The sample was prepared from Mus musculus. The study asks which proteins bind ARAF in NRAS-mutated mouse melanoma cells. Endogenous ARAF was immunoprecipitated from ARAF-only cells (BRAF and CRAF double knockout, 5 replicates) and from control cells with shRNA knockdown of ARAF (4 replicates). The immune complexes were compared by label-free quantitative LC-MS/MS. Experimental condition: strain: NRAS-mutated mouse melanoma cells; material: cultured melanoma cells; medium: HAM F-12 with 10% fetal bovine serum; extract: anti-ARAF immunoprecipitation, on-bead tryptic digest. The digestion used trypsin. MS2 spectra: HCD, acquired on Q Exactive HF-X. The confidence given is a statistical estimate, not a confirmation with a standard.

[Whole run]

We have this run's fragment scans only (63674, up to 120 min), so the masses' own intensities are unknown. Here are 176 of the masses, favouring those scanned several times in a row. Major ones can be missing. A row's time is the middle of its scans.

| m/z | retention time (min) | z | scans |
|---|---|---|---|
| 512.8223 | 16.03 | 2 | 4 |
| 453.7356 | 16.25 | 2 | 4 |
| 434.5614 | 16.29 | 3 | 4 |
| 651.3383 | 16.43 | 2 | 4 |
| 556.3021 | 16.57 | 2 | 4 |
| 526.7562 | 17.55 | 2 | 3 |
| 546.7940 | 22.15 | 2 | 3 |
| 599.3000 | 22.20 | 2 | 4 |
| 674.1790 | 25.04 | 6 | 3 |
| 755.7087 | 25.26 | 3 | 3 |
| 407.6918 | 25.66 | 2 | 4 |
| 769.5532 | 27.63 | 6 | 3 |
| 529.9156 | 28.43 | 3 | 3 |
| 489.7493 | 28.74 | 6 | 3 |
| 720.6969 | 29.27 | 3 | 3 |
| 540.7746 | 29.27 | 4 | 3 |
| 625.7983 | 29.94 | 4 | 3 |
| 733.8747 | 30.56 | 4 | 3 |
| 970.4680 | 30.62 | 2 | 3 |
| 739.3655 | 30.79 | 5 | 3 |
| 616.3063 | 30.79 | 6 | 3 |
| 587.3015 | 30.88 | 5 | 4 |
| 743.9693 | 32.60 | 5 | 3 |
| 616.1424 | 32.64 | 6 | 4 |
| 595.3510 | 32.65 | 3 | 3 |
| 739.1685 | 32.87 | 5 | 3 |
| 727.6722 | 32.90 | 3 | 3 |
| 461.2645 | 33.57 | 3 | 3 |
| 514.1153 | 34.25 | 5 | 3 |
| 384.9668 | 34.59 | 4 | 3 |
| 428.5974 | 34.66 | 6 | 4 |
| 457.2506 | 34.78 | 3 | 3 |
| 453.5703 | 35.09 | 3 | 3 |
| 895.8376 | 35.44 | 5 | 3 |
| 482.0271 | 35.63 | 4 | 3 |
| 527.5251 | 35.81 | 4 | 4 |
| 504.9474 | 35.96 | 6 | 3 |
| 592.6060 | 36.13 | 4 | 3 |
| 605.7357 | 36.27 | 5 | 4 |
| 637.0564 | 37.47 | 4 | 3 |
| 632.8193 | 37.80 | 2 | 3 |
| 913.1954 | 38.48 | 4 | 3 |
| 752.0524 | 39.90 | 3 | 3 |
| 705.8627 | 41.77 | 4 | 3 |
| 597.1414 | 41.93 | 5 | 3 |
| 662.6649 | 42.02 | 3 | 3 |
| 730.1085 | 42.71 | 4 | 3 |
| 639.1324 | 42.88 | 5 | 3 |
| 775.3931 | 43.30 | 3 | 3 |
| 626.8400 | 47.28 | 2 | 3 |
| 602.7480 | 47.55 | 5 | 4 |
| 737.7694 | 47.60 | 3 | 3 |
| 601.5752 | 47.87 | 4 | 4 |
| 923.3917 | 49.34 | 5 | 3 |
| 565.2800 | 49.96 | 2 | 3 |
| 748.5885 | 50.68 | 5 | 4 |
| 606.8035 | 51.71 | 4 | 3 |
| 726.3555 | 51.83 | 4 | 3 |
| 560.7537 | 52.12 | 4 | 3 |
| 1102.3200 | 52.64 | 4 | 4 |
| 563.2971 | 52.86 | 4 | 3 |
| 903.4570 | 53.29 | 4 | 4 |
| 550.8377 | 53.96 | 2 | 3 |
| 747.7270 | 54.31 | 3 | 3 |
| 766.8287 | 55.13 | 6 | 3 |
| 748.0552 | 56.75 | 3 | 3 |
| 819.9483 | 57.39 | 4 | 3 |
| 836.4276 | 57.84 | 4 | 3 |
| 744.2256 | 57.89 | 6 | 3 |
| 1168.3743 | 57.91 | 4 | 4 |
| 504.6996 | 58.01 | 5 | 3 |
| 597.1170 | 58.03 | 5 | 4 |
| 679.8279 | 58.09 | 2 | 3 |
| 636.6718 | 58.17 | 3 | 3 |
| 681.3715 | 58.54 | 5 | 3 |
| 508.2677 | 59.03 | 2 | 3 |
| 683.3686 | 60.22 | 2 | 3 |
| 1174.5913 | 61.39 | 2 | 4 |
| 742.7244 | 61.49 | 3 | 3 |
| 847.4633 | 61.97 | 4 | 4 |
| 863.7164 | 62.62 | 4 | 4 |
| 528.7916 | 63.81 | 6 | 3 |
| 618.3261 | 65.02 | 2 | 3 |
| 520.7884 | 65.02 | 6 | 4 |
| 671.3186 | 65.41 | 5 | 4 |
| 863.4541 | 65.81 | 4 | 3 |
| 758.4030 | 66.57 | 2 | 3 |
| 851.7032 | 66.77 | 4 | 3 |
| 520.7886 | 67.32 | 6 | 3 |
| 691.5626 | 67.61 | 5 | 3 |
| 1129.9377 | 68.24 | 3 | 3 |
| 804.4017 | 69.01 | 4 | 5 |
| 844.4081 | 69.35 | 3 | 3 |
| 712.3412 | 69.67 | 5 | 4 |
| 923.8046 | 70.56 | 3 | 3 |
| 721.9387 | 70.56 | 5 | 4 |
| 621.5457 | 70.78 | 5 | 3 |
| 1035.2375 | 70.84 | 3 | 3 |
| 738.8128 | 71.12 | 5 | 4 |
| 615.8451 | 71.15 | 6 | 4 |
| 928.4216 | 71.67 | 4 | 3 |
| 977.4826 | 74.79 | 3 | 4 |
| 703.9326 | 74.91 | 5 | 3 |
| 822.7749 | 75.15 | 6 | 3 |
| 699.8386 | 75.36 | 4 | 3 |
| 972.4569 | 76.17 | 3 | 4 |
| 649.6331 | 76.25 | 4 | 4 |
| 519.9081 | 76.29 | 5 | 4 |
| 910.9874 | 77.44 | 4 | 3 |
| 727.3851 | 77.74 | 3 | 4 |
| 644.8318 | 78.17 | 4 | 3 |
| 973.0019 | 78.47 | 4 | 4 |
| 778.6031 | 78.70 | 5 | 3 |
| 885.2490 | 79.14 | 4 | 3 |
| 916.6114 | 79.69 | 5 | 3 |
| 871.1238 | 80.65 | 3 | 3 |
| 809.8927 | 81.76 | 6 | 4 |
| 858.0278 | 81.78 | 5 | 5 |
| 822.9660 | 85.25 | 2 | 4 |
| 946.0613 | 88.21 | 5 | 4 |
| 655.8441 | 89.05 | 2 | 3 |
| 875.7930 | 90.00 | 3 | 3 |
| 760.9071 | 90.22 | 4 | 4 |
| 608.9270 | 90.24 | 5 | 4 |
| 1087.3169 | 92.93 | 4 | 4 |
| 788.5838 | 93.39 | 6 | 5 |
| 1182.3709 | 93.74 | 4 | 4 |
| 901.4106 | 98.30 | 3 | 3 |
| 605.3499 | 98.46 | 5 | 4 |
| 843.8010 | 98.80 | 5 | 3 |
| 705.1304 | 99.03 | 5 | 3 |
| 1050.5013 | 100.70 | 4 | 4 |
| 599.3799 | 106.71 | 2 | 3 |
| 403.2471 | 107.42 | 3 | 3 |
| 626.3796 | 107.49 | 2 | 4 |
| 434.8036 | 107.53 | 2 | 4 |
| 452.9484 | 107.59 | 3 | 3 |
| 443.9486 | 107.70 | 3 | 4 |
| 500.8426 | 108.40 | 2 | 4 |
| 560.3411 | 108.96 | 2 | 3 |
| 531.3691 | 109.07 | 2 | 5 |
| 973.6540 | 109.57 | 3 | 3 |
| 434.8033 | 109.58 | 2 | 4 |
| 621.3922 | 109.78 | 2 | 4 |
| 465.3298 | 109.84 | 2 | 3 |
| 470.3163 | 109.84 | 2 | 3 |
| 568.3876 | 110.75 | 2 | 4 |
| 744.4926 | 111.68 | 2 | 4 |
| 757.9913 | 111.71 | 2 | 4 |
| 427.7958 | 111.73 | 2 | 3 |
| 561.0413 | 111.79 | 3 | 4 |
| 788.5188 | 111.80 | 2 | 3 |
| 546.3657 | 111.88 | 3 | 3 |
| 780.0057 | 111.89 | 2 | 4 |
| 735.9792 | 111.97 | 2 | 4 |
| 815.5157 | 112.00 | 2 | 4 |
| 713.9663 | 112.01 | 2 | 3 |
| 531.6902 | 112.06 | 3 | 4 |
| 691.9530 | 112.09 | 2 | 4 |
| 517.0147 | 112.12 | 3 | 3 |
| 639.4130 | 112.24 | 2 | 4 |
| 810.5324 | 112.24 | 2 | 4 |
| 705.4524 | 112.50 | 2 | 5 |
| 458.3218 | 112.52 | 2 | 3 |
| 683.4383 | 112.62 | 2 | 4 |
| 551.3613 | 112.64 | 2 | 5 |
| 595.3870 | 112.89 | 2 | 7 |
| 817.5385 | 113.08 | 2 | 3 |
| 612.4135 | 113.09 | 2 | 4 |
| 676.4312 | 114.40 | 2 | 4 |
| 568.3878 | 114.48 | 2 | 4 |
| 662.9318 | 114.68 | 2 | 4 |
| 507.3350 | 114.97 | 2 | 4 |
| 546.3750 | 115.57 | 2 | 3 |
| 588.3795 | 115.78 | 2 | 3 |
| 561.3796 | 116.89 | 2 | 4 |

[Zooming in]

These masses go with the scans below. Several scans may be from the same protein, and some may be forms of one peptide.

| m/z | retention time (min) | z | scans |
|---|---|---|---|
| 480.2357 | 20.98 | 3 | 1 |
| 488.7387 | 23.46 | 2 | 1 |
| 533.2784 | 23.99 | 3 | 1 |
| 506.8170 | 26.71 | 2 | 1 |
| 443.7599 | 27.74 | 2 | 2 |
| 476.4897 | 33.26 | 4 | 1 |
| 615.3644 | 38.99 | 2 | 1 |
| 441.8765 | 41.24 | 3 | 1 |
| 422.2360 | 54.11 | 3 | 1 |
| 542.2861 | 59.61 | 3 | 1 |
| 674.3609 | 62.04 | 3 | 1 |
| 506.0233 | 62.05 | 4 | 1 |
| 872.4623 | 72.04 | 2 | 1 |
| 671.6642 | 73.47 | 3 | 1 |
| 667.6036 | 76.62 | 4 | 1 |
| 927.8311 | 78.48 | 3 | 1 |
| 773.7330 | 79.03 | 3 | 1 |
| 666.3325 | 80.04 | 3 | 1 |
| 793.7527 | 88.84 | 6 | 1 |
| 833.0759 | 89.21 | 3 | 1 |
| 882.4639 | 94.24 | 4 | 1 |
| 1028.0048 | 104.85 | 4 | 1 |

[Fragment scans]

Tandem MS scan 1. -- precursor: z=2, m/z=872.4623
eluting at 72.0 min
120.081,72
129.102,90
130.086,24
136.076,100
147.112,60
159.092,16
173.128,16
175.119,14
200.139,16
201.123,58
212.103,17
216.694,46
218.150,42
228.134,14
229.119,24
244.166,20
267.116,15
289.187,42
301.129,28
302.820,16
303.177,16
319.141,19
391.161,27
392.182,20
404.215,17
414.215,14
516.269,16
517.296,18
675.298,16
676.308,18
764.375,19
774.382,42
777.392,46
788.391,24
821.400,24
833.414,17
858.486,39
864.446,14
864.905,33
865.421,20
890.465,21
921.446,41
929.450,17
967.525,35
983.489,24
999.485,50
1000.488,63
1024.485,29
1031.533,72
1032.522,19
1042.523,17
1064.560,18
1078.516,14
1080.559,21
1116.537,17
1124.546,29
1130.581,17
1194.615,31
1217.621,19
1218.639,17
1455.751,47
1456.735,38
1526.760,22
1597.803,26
Labelled peaks: imm. F (120.08), y1-H2O (129.10), y1-NH3 (130.09), y1 (147.11), imm. W (159.09), y2-H2O (200.14), y2-NH3 (201.12), y2 (218.15), y3 (289.19), b3 (301.13), y4 (404.22), b4 (414.22), b10 (1080.56), y11 (1217.62), b13 (1455.75), b14 (1526.76), b15 (1597.80)
Ranking:
  GWGLLGPRNELFDAAK - firm, 98%
Protein: ATP-dependent RNA helicase DHX30 (Dhx30, Q99PU8)
Likely interfering peptide: DLYANTVLSGGTTMYPGIADRM[Oxidation]QK, 3+, precursor 873.42. Ions: b2 (229.12), b3 (392.18), y6 (764.38), b8 (890.47), y9 (1031.53)

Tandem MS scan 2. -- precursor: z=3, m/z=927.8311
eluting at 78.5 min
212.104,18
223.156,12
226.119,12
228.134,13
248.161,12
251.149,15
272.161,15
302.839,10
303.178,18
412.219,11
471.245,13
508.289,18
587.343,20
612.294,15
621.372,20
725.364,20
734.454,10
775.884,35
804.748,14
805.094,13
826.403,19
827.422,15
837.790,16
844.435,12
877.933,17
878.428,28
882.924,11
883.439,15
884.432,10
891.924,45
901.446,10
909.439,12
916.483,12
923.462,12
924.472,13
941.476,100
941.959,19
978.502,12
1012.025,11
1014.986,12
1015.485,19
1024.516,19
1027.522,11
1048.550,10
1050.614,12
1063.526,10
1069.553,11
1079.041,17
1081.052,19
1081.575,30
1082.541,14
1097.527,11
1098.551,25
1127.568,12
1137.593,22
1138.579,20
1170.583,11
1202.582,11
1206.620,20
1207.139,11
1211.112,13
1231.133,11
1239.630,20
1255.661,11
Labelled peaks: y2 (248.16), b3 (272.16), b5 (508.29), y5 (587.34), b6 (621.37), b7 (734.45), y18(2+) (1024.52), y19(2+) (1081.05), y20(2+) (1137.59), b22(2+) (1211.11), y22(2+) (1255.66)
Ranking:
  SAIVHLINYQDDAELATRALPELTK - good, 90%
Protein: Junction plakoglobin (Jup, Q02257)

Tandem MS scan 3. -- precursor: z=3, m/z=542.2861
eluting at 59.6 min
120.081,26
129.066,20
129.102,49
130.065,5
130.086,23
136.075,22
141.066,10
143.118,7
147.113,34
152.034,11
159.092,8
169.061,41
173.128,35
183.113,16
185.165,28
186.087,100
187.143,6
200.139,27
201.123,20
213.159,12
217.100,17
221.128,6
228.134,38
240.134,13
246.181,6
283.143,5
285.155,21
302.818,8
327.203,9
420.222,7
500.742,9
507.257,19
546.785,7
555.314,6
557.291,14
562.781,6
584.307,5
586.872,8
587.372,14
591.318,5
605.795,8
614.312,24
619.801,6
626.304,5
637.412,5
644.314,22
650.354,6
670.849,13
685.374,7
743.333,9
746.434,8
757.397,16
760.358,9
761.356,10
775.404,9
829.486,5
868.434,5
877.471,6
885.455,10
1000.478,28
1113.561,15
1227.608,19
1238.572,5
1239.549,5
Labelled peaks: y1-H2O (129.10), y1-NH3 (130.09), y1 (147.11), imm. W (159.09), b2-NH3 (169.06), internal VI-CO (185.17), b2 (186.09), internal QV-CO (200.14), internal VI (213.16), internal QV (228.13), b3 (285.16), internal VIN (327.20), y3 (420.22), y8(2+) (500.74), y4 (507.26), y9(2+) (557.29), y10-NH3(2+) (605.80), y10(2+) (614.31), y5-H2O (626.30), y5 (644.31), y11(2+) (670.85), y6 (757.40), y13-H2O(2+) (775.40), y7-NH3 (868.43), y7 (885.46), y8 (1000.48), y9 (1113.56), y10 (1227.61)
Ranking:
  GQVINLDQLHSSWK - firm, 99%
Protein: Protein FAM91A1 (Fam91a1, Q3UVG3)

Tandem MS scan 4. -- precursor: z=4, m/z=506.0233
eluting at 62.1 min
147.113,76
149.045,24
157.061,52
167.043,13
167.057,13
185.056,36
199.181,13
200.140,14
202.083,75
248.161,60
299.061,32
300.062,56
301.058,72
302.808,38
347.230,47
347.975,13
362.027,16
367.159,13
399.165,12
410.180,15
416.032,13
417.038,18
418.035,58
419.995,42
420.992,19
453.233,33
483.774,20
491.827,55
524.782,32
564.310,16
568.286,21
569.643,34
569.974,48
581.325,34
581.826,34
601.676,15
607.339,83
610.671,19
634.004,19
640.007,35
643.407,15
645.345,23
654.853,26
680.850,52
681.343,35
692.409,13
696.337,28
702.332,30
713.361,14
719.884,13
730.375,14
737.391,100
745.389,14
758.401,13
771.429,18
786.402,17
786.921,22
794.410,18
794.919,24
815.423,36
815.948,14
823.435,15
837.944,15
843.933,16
Labelled peaks: y1 (147.11), b2-NH3 (185.06), b2 (202.08), y2 (248.16), y3 (347.23), internal PWD (399.17), y8(2+) (524.78), b5-NH3 (568.29), y13(3+) (569.64), y13(3+) isotope (569.97), y9(2+) (581.33), y9(2+) isotope (581.83), y14(3+) (607.34), y10(2+) (654.85), b6-NH3 (696.34), y6 (745.39)
Ranking:
  SNLNRQFLFRPWDVTK - firm, 99%
Protein: Ubiquitin-like modifier-activating enzyme 1 (Uba1, Q02053)

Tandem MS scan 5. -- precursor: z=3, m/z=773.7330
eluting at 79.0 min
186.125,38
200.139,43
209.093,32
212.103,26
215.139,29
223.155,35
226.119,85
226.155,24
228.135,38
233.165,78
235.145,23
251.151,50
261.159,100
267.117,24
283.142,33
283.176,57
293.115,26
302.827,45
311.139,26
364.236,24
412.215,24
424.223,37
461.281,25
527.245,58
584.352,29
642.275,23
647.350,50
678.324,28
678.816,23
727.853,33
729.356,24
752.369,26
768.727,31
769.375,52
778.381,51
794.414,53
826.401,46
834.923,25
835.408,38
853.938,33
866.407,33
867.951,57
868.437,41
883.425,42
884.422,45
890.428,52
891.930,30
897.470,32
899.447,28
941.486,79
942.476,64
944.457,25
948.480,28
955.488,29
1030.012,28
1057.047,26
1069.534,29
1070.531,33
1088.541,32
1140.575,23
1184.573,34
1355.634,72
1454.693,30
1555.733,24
Labelled peaks: internal GK (186.13), internal VQ-CO (200.14), internal LT (215.14), internal VQ (228.14), a2 (233.17), b2 (261.16), internal FY-CO (283.14), internal FY (311.14), b3 (424.22), y4 (461.28), y9-NH3(2+) (527.25), y6 (647.35), y12(2+) (678.32), y13(2+) (727.85), y14-H2O(2+) (769.38), y14(2+) (778.38), y7 (794.41), y15-NH3(2+) (826.40), y15(2+) (834.92), y16-NH3(2+) (890.43), y8 (941.49), y17(2+) (948.48), y18(2+) (1030.01), y9 (1070.53), y10 (1184.57), y12 (1355.63), y13 (1454.69), y14 (1555.73)
Ranking:
  IFYVQLTVGNNEFFGEGKTR - firm, 99%
Protein: Double-stranded RNA-binding protein Staufen homolog 2 (Stau2, Q8CJ67)

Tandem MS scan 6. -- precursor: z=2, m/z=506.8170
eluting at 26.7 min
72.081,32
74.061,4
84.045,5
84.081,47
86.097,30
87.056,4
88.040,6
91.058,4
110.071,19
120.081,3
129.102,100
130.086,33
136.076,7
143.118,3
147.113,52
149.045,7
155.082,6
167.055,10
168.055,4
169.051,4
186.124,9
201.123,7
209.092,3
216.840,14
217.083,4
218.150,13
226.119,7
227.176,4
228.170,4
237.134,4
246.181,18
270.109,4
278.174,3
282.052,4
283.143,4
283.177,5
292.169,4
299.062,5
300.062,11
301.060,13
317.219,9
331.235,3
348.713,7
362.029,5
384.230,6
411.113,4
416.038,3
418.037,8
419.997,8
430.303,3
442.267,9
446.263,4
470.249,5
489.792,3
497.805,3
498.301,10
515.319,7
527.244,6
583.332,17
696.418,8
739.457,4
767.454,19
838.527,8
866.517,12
Labelled peaks: imm. V (72.08), imm. Q-NH3 (84.05), imm. K-NH3 (84.08), imm. L/I (86.10), a1 (87.06), y1-H2O (129.10), y1-NH3 (130.09), y1 (147.11), y2-H2O (228.17), y2 (246.18), b5(2+) (292.17), y3 (317.22), b6(2+) (348.71), b7(2+) (384.23), y4 (430.30), b4 (470.25), prec-NH3(2+) (498.30), b5 (583.33), b6 (696.42), a7 (739.46), b7 (767.45), a8 (838.53), b8 (866.52)
Ranking:
  NRQAILAVK - firm, 98%
Protein: Pleckstrin homology-like domain family A member 1 (Phlda1, Q62392)

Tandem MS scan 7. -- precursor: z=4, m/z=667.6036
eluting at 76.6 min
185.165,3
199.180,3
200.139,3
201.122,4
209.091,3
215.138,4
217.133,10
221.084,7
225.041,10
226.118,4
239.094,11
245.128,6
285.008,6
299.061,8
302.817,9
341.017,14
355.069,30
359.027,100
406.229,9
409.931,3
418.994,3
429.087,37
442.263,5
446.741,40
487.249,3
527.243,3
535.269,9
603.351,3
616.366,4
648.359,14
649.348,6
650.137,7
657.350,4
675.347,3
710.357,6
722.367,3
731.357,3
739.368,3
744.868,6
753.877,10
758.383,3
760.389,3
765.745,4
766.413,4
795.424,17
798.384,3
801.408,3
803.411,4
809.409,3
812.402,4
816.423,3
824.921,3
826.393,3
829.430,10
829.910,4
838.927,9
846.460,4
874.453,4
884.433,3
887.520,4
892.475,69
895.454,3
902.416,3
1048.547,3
Labelled peaks: y2-H2O (200.14), y2-NH3 (201.12), y4 (406.23), b4 (442.26), y8(2+) (446.74), y5 (535.27), y6 (648.36), b6 (657.35), b13(2+) (710.36), b14-H2O(2+) (744.87), b14(2+) (753.88), y7 (795.42), b15-H2O(2+) (801.41), b8-NH3 (812.40), b8 (829.43), b16-H2O(2+) (829.91), b16(2+) (838.93), y8-H2O (874.45), y8 (892.48), y10 (1048.55)
Ranking:
  KVVDNTTAKEFADSLGVPFLETSAK - firm, 99%
Protein: Ras-related protein Rab-1B (Rab1b, Q9D1G1)

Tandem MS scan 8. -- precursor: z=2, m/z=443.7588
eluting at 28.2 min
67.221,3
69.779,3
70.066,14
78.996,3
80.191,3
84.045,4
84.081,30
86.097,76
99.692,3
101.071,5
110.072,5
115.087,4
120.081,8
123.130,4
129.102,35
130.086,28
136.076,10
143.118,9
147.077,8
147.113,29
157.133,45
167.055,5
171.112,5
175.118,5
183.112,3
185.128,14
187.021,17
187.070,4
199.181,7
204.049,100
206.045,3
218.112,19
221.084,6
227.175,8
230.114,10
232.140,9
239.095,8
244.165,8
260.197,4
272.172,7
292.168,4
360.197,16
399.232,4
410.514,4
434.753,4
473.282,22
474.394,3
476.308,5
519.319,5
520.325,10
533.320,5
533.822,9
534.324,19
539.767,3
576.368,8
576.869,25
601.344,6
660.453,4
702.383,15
Labelled peaks: imm. Q-NH3 (84.05), imm. L/I (86.10), imm. Q (101.07), a2 (157.13), y1 (175.12), b2 (185.13), y2 (232.14), y3 (360.20), y7-H2O(2+) (399.23), prec-H2O(2+) (434.75), y4 (473.28), y5 (601.34), y6 (702.38)
Ranking:
  ALTQIQGR - firm, 99%
Protein: MKI67 FHA domain-interacting nucleolar phosphoprotein (Nifk, Q91VE6)

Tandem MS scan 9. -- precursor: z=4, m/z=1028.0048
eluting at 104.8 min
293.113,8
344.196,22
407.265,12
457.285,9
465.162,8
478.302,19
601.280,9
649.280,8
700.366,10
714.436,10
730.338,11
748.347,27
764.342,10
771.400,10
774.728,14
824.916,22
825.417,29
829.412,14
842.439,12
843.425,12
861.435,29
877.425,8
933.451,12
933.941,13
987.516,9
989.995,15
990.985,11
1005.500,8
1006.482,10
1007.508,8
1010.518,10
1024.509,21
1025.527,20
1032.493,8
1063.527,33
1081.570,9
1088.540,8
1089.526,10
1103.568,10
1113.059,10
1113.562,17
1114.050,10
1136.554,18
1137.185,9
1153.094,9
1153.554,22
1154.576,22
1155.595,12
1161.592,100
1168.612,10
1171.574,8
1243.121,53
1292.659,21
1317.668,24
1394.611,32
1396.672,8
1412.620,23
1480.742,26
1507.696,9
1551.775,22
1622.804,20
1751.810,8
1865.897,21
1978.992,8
Labelled peaks: -
Ranking: unknown

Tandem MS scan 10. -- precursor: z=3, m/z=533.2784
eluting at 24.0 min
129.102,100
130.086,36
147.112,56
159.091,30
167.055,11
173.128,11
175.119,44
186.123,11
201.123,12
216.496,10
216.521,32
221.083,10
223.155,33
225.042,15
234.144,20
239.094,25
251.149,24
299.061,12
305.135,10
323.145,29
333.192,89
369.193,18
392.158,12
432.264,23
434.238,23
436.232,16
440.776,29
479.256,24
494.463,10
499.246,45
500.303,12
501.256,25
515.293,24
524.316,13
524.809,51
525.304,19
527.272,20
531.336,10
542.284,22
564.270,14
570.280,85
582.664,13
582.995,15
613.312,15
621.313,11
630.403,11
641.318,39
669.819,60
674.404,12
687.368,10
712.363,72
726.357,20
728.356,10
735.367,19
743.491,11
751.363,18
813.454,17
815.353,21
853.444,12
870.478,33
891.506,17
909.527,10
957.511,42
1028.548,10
Labelled peaks: y1-H2O (129.10), y1-NH3 (130.09), y1 (147.11), y9(2+) (479.26), b5 (499.25), prec-H2O(3+) (527.27), a6 (542.28), b12(2+) (564.27), b6 (570.28), b7 (641.32), b14(2+) (669.82), y15-H2O(2+) (712.36), b15(2+) (726.36), b8 (728.36), y7 (813.45), y8-NH3 (853.44), y8 (870.48), y9 (957.51), y10 (1028.55)
Ranking:
  RMGPGAASGGERPNLK - firm, 99%
Protein: Ras-related protein Rab-1B (Rab1b, Q9D1G1)

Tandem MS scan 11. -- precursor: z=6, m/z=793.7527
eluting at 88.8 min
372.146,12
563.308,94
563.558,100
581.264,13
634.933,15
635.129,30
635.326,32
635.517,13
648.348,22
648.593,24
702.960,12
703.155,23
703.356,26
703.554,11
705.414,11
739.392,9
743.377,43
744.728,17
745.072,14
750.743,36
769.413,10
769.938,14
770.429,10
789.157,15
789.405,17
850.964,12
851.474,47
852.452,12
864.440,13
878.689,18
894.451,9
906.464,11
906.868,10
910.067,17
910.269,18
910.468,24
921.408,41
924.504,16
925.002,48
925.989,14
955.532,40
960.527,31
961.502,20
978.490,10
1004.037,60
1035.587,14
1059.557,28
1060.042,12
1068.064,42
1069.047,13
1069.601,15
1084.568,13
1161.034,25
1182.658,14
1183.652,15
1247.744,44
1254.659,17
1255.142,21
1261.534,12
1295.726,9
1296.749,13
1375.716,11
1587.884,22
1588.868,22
Labelled peaks: -
Ranking: unassigned

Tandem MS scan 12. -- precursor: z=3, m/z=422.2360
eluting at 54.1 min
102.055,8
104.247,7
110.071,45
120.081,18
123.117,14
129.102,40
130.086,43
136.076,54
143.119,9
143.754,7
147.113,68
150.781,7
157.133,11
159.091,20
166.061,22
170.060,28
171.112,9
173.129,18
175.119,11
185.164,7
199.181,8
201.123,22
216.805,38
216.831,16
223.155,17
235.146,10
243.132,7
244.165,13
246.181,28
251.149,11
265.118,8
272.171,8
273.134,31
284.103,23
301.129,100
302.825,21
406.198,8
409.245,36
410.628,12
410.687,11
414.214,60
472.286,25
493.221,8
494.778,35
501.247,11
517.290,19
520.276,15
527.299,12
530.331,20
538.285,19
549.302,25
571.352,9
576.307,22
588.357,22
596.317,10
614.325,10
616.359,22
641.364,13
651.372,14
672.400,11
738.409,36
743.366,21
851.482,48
Labelled peaks: imm. E (102.06), imm. H (110.07), y1-H2O (129.10), y1-NH3 (130.09), imm. Y (136.08), y1 (147.11), internal IS-CO (173.13), internal IS (201.12), internal HI-CO (223.16), internal LE (243.13), y2 (246.18), internal HI (251.15), internal YH-CO (273.13), internal YH (301.13), internal LEY (406.20), y3 (409.25), b3 (414.21), y8(2+) (494.78), internal YHIS (501.25), y4-H2O (520.28), b4 (527.30), y4 (538.29), y9(2+) (576.31), b5-H2O (596.32), b5 (614.33), y5 (651.37), y6 (738.41), y7 (851.48)
Ranking:
  IYHISLEYVK - firm, 99%
Protein: mRNA (2'-O-methyladenosine-N(6)-)-methyltransferase (Pcif1, P59114)

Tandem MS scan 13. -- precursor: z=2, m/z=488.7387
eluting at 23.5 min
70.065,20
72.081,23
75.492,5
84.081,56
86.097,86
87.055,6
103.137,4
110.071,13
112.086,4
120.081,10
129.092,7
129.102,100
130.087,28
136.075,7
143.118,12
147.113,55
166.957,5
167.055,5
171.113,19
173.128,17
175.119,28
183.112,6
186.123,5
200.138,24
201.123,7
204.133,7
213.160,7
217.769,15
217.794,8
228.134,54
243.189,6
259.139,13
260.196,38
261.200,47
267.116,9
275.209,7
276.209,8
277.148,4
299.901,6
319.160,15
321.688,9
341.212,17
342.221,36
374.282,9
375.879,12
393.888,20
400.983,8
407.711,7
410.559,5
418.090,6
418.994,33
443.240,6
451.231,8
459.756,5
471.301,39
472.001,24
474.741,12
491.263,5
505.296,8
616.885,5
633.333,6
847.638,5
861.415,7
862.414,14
Labelled peaks: -
Ranking: unknown

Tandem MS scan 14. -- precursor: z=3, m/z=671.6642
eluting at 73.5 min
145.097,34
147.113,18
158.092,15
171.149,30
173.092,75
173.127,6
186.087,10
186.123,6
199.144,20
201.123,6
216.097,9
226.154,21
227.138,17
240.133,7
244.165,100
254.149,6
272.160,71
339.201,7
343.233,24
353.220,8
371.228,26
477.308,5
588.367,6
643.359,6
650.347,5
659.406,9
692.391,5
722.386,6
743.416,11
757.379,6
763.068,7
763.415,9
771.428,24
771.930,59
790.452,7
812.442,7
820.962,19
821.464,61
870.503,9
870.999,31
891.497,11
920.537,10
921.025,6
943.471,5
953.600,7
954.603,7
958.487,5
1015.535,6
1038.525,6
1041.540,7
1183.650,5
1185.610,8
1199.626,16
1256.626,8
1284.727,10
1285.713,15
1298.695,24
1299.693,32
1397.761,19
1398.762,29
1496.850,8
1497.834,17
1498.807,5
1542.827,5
Labelled peaks: y1 (147.11), a2 (158.09), b2 (186.09), y5 (588.37), y6 (659.41), y13(2+) (757.38), y7 (790.45), y8 (891.50), y9 (1038.53), y10 (1185.61), y11 (1256.63)
Ranking:
  NATNVEQAFM[Oxidation]TMAAEIKK - good, 85%
Protein: Ras-related protein Rab-1B (Rab1b, Q9D1G1)

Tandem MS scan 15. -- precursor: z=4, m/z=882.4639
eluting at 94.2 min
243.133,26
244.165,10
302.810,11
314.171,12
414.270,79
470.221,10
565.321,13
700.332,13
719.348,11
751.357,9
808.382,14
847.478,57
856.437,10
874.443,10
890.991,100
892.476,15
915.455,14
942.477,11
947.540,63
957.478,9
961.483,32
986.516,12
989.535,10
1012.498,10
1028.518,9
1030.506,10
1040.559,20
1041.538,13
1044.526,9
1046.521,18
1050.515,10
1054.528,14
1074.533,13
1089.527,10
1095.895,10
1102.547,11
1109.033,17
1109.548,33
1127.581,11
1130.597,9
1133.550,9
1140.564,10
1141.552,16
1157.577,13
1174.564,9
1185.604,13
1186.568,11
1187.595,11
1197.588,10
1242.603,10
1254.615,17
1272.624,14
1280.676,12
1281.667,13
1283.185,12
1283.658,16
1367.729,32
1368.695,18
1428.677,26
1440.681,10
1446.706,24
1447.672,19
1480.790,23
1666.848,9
Labelled peaks: b2 (243.13), b3 (314.17), y4 (414.27), y15(3+) (565.32), y15(2+) (847.48), y16(2+) (890.99), y17(2+) (947.54), b8 (961.48), y18(2+) (1040.56), b11-H2O (1254.62), b11 (1272.62), y23(2+) (1283.19), b13-H2O (1428.68), b13 (1446.71)
Ranking:
  IEAFLSHYPVDSSWISPELRLQSDDILPLGK picked at isotope +1 - good, 90%
Protein: ATP-dependent RNA helicase DHX30 (Dhx30, Q99PU8)

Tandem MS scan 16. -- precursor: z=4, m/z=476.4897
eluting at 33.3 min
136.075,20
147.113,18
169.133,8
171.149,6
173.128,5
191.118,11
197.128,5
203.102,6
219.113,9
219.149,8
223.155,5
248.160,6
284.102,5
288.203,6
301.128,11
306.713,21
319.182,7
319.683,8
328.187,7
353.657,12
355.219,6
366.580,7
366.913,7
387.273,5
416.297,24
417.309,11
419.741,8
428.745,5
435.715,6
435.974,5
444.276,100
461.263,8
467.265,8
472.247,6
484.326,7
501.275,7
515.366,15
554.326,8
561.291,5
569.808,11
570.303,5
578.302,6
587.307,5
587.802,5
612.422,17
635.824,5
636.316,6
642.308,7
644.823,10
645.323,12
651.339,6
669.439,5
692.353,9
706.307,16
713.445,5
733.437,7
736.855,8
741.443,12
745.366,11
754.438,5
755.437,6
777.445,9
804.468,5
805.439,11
Labelled peaks: -
Ranking: no confident match

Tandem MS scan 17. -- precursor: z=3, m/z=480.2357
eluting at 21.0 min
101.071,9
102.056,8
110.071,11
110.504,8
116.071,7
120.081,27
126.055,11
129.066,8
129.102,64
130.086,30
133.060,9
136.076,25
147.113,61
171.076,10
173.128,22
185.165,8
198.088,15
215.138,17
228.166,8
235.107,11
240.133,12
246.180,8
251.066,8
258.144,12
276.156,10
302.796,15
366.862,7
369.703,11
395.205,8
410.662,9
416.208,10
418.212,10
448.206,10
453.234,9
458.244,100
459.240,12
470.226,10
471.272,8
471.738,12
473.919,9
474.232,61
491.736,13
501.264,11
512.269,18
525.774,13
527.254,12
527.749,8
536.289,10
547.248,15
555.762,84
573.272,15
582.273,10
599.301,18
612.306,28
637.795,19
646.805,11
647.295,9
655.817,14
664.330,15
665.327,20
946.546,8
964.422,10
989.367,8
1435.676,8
Labelled peaks: a1 (101.07), imm. E (102.06), y1-H2O (129.10), y1-NH3 (130.09), imm. Y (136.08), y1 (147.11), b2-H2O (198.09), y2-H2O (258.14), y2 (276.16), y7(2+) (470.23), prec-H2O(3+) (474.23), b9-H2O(2+) (491.74), y8(2+) (527.25), y9-NH3(2+) (547.25), y9(2+) (555.76), b10-H2O(2+) (573.27), b10(2+) (582.27), y10(2+) (612.31), b11-H2O(2+) (637.80), b11(2+) (646.81), y11-NH3(2+) (647.30), y11(2+) (655.82)
Ranking:
  QSLGNSQREYEK - firm, 99%
Protein: Protein FAM91A1 (Fam91a1, Q3UVG3)

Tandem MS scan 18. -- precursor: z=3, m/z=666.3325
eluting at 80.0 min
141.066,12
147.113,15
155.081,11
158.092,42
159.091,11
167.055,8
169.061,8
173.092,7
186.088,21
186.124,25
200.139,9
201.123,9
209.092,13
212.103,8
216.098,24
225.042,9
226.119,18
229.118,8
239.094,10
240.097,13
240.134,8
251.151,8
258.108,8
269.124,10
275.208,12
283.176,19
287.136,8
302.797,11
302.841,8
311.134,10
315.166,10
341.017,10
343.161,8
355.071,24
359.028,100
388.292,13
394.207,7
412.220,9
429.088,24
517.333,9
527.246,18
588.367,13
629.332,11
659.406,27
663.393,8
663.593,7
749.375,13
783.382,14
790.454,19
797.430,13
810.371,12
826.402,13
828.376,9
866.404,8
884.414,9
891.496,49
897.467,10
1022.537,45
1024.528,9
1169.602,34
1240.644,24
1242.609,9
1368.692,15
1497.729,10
Against scan 14, this peptide measures about 16.00 Da lighter. Recurring here: scan 14's b2, y1, y5, y6, y7 and y8. Shifted by that mass, divided by the ion's charge: that scan's y9 to 1022.54, y10 to 1169.60, y11 to 1240.64, y13(2+) to 749.38.
Labelled peaks: y1 (147.11), internal AT-H2O (155.08), a2 (158.09), b2-NH3 (169.06), internal AT (173.09), b2 (186.09), internal VE-CO (201.12), internal TN (216.10), internal VE (229.12), internal EQ-H2O (240.10), internal EQ (258.11), b3-H2O (269.12), y2 (275.21), b3 (287.14), internal TNV (315.17), internal NVE (343.16), y3 (388.29), y4 (517.33), y5 (588.37), y6 (659.41), y13(2+) (749.38), y7 (790.45), b8-H2O (810.37), b8 (828.38), y8 (891.50), y9 (1022.54), y10 (1169.60), y11 (1240.64), y12 (1368.69), y13 (1497.73)
Ranking:
  NATNVEQAFMTMAAEIKK - firm, 99%
Protein: Ras-related protein Rab-1B (Rab1b, Q9D1G1)

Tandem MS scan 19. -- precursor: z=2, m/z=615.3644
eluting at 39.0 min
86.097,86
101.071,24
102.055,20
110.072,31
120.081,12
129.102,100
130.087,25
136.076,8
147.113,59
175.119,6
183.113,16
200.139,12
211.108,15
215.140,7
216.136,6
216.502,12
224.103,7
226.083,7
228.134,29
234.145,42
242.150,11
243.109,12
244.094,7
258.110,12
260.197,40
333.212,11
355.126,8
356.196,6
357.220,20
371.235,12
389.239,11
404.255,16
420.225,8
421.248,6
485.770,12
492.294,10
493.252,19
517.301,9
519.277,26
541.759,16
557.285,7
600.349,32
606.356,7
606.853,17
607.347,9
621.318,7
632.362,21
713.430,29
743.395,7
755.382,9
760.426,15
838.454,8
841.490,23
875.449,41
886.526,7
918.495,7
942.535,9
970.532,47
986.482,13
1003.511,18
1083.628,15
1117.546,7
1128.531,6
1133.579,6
Labelled peaks: imm. L/I (86.10), imm. Q (101.07), imm. E (102.06), y1-H2O (129.10), y1-NH3 (130.09), y1 (147.11), y2 (260.20), b7(2+) (357.22), y3 (389.24), b8(2+) (421.25), b9(2+) (485.77), y4 (517.30), b6 (600.35), prec-H2O(2+) (606.36), prec-NH3(2+) (606.85), b7 (713.43), b8 (841.49), a9 (942.54), b9 (970.53)
Ranking:
  RAATTVLQELK - firm, 99%
Protein: Double-stranded RNA-binding protein Staufen homolog 2 (Stau2, Q8CJ67)

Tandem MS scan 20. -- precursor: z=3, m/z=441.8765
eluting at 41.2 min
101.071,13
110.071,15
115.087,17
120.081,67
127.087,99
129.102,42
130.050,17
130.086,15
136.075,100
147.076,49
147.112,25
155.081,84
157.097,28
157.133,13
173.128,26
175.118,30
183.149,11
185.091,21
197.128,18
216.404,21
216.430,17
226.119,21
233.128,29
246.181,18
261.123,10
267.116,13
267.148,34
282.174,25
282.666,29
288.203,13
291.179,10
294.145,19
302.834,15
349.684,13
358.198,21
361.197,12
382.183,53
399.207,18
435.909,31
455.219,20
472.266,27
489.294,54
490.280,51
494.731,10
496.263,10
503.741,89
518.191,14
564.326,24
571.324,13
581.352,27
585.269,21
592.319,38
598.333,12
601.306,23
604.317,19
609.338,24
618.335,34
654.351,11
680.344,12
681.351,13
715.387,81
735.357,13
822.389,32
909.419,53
Labelled peaks: a2 (127.09), y1-H2O (129.10), y1-NH3 (130.09), imm. Y (136.08), y1 (147.11), b2 (155.08), y4-NH3(2+) (294.15), y7(2+) (455.22), y3-NH3 (472.27), y3 (489.29), y8-H2O(2+) (494.73), y8(2+) (503.74), internal PSSMD (518.19), y9(2+) (585.27), y4 (604.32), y5 (735.36), y6 (822.39), y7 (909.42)
Ranking:
  GPYPSSMDWRK - firm, 99%
Protein: Pro-cathepsin H (Ctsh, P49935)

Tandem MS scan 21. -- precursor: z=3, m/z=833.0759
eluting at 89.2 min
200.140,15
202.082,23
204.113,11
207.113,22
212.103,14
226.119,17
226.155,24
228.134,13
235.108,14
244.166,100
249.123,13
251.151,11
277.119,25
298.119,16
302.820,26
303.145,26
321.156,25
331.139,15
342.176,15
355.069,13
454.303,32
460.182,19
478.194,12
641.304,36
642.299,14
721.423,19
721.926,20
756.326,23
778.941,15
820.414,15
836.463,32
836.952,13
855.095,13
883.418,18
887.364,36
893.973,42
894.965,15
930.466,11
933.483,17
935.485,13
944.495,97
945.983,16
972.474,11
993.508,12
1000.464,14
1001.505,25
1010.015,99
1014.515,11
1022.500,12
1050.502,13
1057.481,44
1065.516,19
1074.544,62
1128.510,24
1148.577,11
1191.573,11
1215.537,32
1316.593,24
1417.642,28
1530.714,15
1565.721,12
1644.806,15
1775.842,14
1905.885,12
Labelled peaks: b3 (202.08), internal SF-CO (207.11), y2-H2O (226.16), internal SF (235.11), y2 (244.17), internal FE-CO (249.12), internal FE (277.12), b4-H2O (331.14), y4 (454.30), b5-H2O (460.18), b5 (478.19), y13(2+) (721.42), y13(2+) isotope (721.93), y14(2+) (778.94), y15(2+) (836.46), y16(2+) (893.97), y17-H2O(2+) (935.49), y17(2+) (944.50), y18-NH3(2+) (1001.51), y18(2+) (1010.02), y19(2+) (1074.54)
Ranking:
  GGSFEMTDDDSAIRALTQFPLPK picked at isotope +1 - firm, 99%
Protein: ATP-dependent RNA helicase DHX30 (Dhx30, Q99PU8)

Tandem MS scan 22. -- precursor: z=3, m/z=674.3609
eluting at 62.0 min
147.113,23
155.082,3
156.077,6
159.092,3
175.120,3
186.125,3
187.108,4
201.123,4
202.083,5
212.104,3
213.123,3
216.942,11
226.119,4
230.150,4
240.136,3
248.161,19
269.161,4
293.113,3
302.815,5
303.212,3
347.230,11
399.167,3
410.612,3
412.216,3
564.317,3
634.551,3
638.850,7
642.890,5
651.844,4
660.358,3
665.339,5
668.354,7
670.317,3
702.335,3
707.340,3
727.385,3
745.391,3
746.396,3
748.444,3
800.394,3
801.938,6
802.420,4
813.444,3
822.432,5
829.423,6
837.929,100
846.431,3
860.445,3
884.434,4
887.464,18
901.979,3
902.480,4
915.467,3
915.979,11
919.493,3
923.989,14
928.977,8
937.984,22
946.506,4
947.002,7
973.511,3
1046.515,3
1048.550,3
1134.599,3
The same neutral mass as scan 4, in a different charge state and at about the same time. Shared peaks include that scan's b2, y1, y2, y3 and y6.
Labelled peaks: y1 (147.11), imm. W (159.09), internal VT (201.12), b2 (202.08), y2-H2O (230.15), y2 (248.16), y3 (347.23), internal PWD (399.17), b10(2+) (638.85), prec-H2O(3+) (668.35), y6-H2O (727.39), y6 (745.39), b13-NH3(2+) (829.42), b13(2+) (837.93), b7 (860.45), b14(2+) (887.46), y14-NH3(2+) (901.98), y14-NH3(2+) isotope (902.48), b15-H2O(2+) (928.98), b15(2+) (937.98), b8 (973.51), y8 (1048.55)
Ranking:
  SNLNRQFLFRPWDVTK - good, 90%
Protein: Ubiquitin-like modifier-activating enzyme 1 (Uba1, Q02053)

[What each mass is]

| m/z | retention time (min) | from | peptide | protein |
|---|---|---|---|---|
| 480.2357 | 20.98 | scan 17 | QSLGNSQREYEK | Fam91a1 |
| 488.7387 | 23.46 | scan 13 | no label | - |
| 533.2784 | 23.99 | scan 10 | RMGPGAASGGERPNLK | Rab1b |
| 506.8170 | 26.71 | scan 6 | NRQAILAVK | Phlda1 |
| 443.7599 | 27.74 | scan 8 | ALTQIQGR | Nifk |
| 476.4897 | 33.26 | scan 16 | no label | - |
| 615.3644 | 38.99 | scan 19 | RAATTVLQELK | Stau2 |
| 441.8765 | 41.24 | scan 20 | GPYPSSMDWRK | Ctsh |
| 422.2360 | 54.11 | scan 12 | IYHISLEYVK | Pcif1 |
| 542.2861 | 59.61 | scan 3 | GQVINLDQLHSSWK | Fam91a1 |
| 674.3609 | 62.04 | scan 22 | SNLNRQFLFRPWDVTK | Uba1 |
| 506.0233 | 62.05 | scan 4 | SNLNRQFLFRPWDVTK | Uba1 |
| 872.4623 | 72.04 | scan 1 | GWGLLGPRNELFDAAK | Dhx30 |
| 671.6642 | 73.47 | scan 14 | NATNVEQAFM[Oxidation]TMAAEIKK | Rab1b |
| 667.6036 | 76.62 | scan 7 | KVVDNTTAKEFADSLGVPFLETSAK | Rab1b |
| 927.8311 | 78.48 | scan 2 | SAIVHLINYQDDAELATRALPELTK | Jup |
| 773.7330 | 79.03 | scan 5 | IFYVQLTVGNNEFFGEGKTR | Stau2 |
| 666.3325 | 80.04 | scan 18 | NATNVEQAFMTMAAEIKK | Rab1b |
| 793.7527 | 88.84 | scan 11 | no label | - |
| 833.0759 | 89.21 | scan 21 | GGSFEMTDDDSAIRALTQFPLPK picked at isotope +1 | Dhx30 |
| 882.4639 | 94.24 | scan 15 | IEAFLSHYPVDSSWISPELRLQSDDILPLGK picked at isotope +1 | Dhx30 |
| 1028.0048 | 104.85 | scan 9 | no label | - |

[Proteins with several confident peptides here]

- Scans 1, 15 and 21: 3 peptides of ATP-dependent RNA helicase DHX30 (Dhx30, Q99PU8). These scans cover residues 146-161, 247-269 and 381-411 of its 1217 residues.
- Scans 3 and 17: 2 peptides of Protein FAM91A1 (Fam91a1, Q3UVG3). These scans cover residues 24-35 and 299-312 of its 837 residues.
- Scans 5 and 19: 2 peptides of Double-stranded RNA-binding protein Staufen homolog 2 (Stau2, Q8CJ67). These scans cover residues 145-164 and 263-273 of its 570 residues.
- Scans 7, 10, 14 and 18: 3 peptides of Ras-related protein Rab-1B (Rab1b, Q9D1G1). These scans cover residues 129-187 of its 201 residues.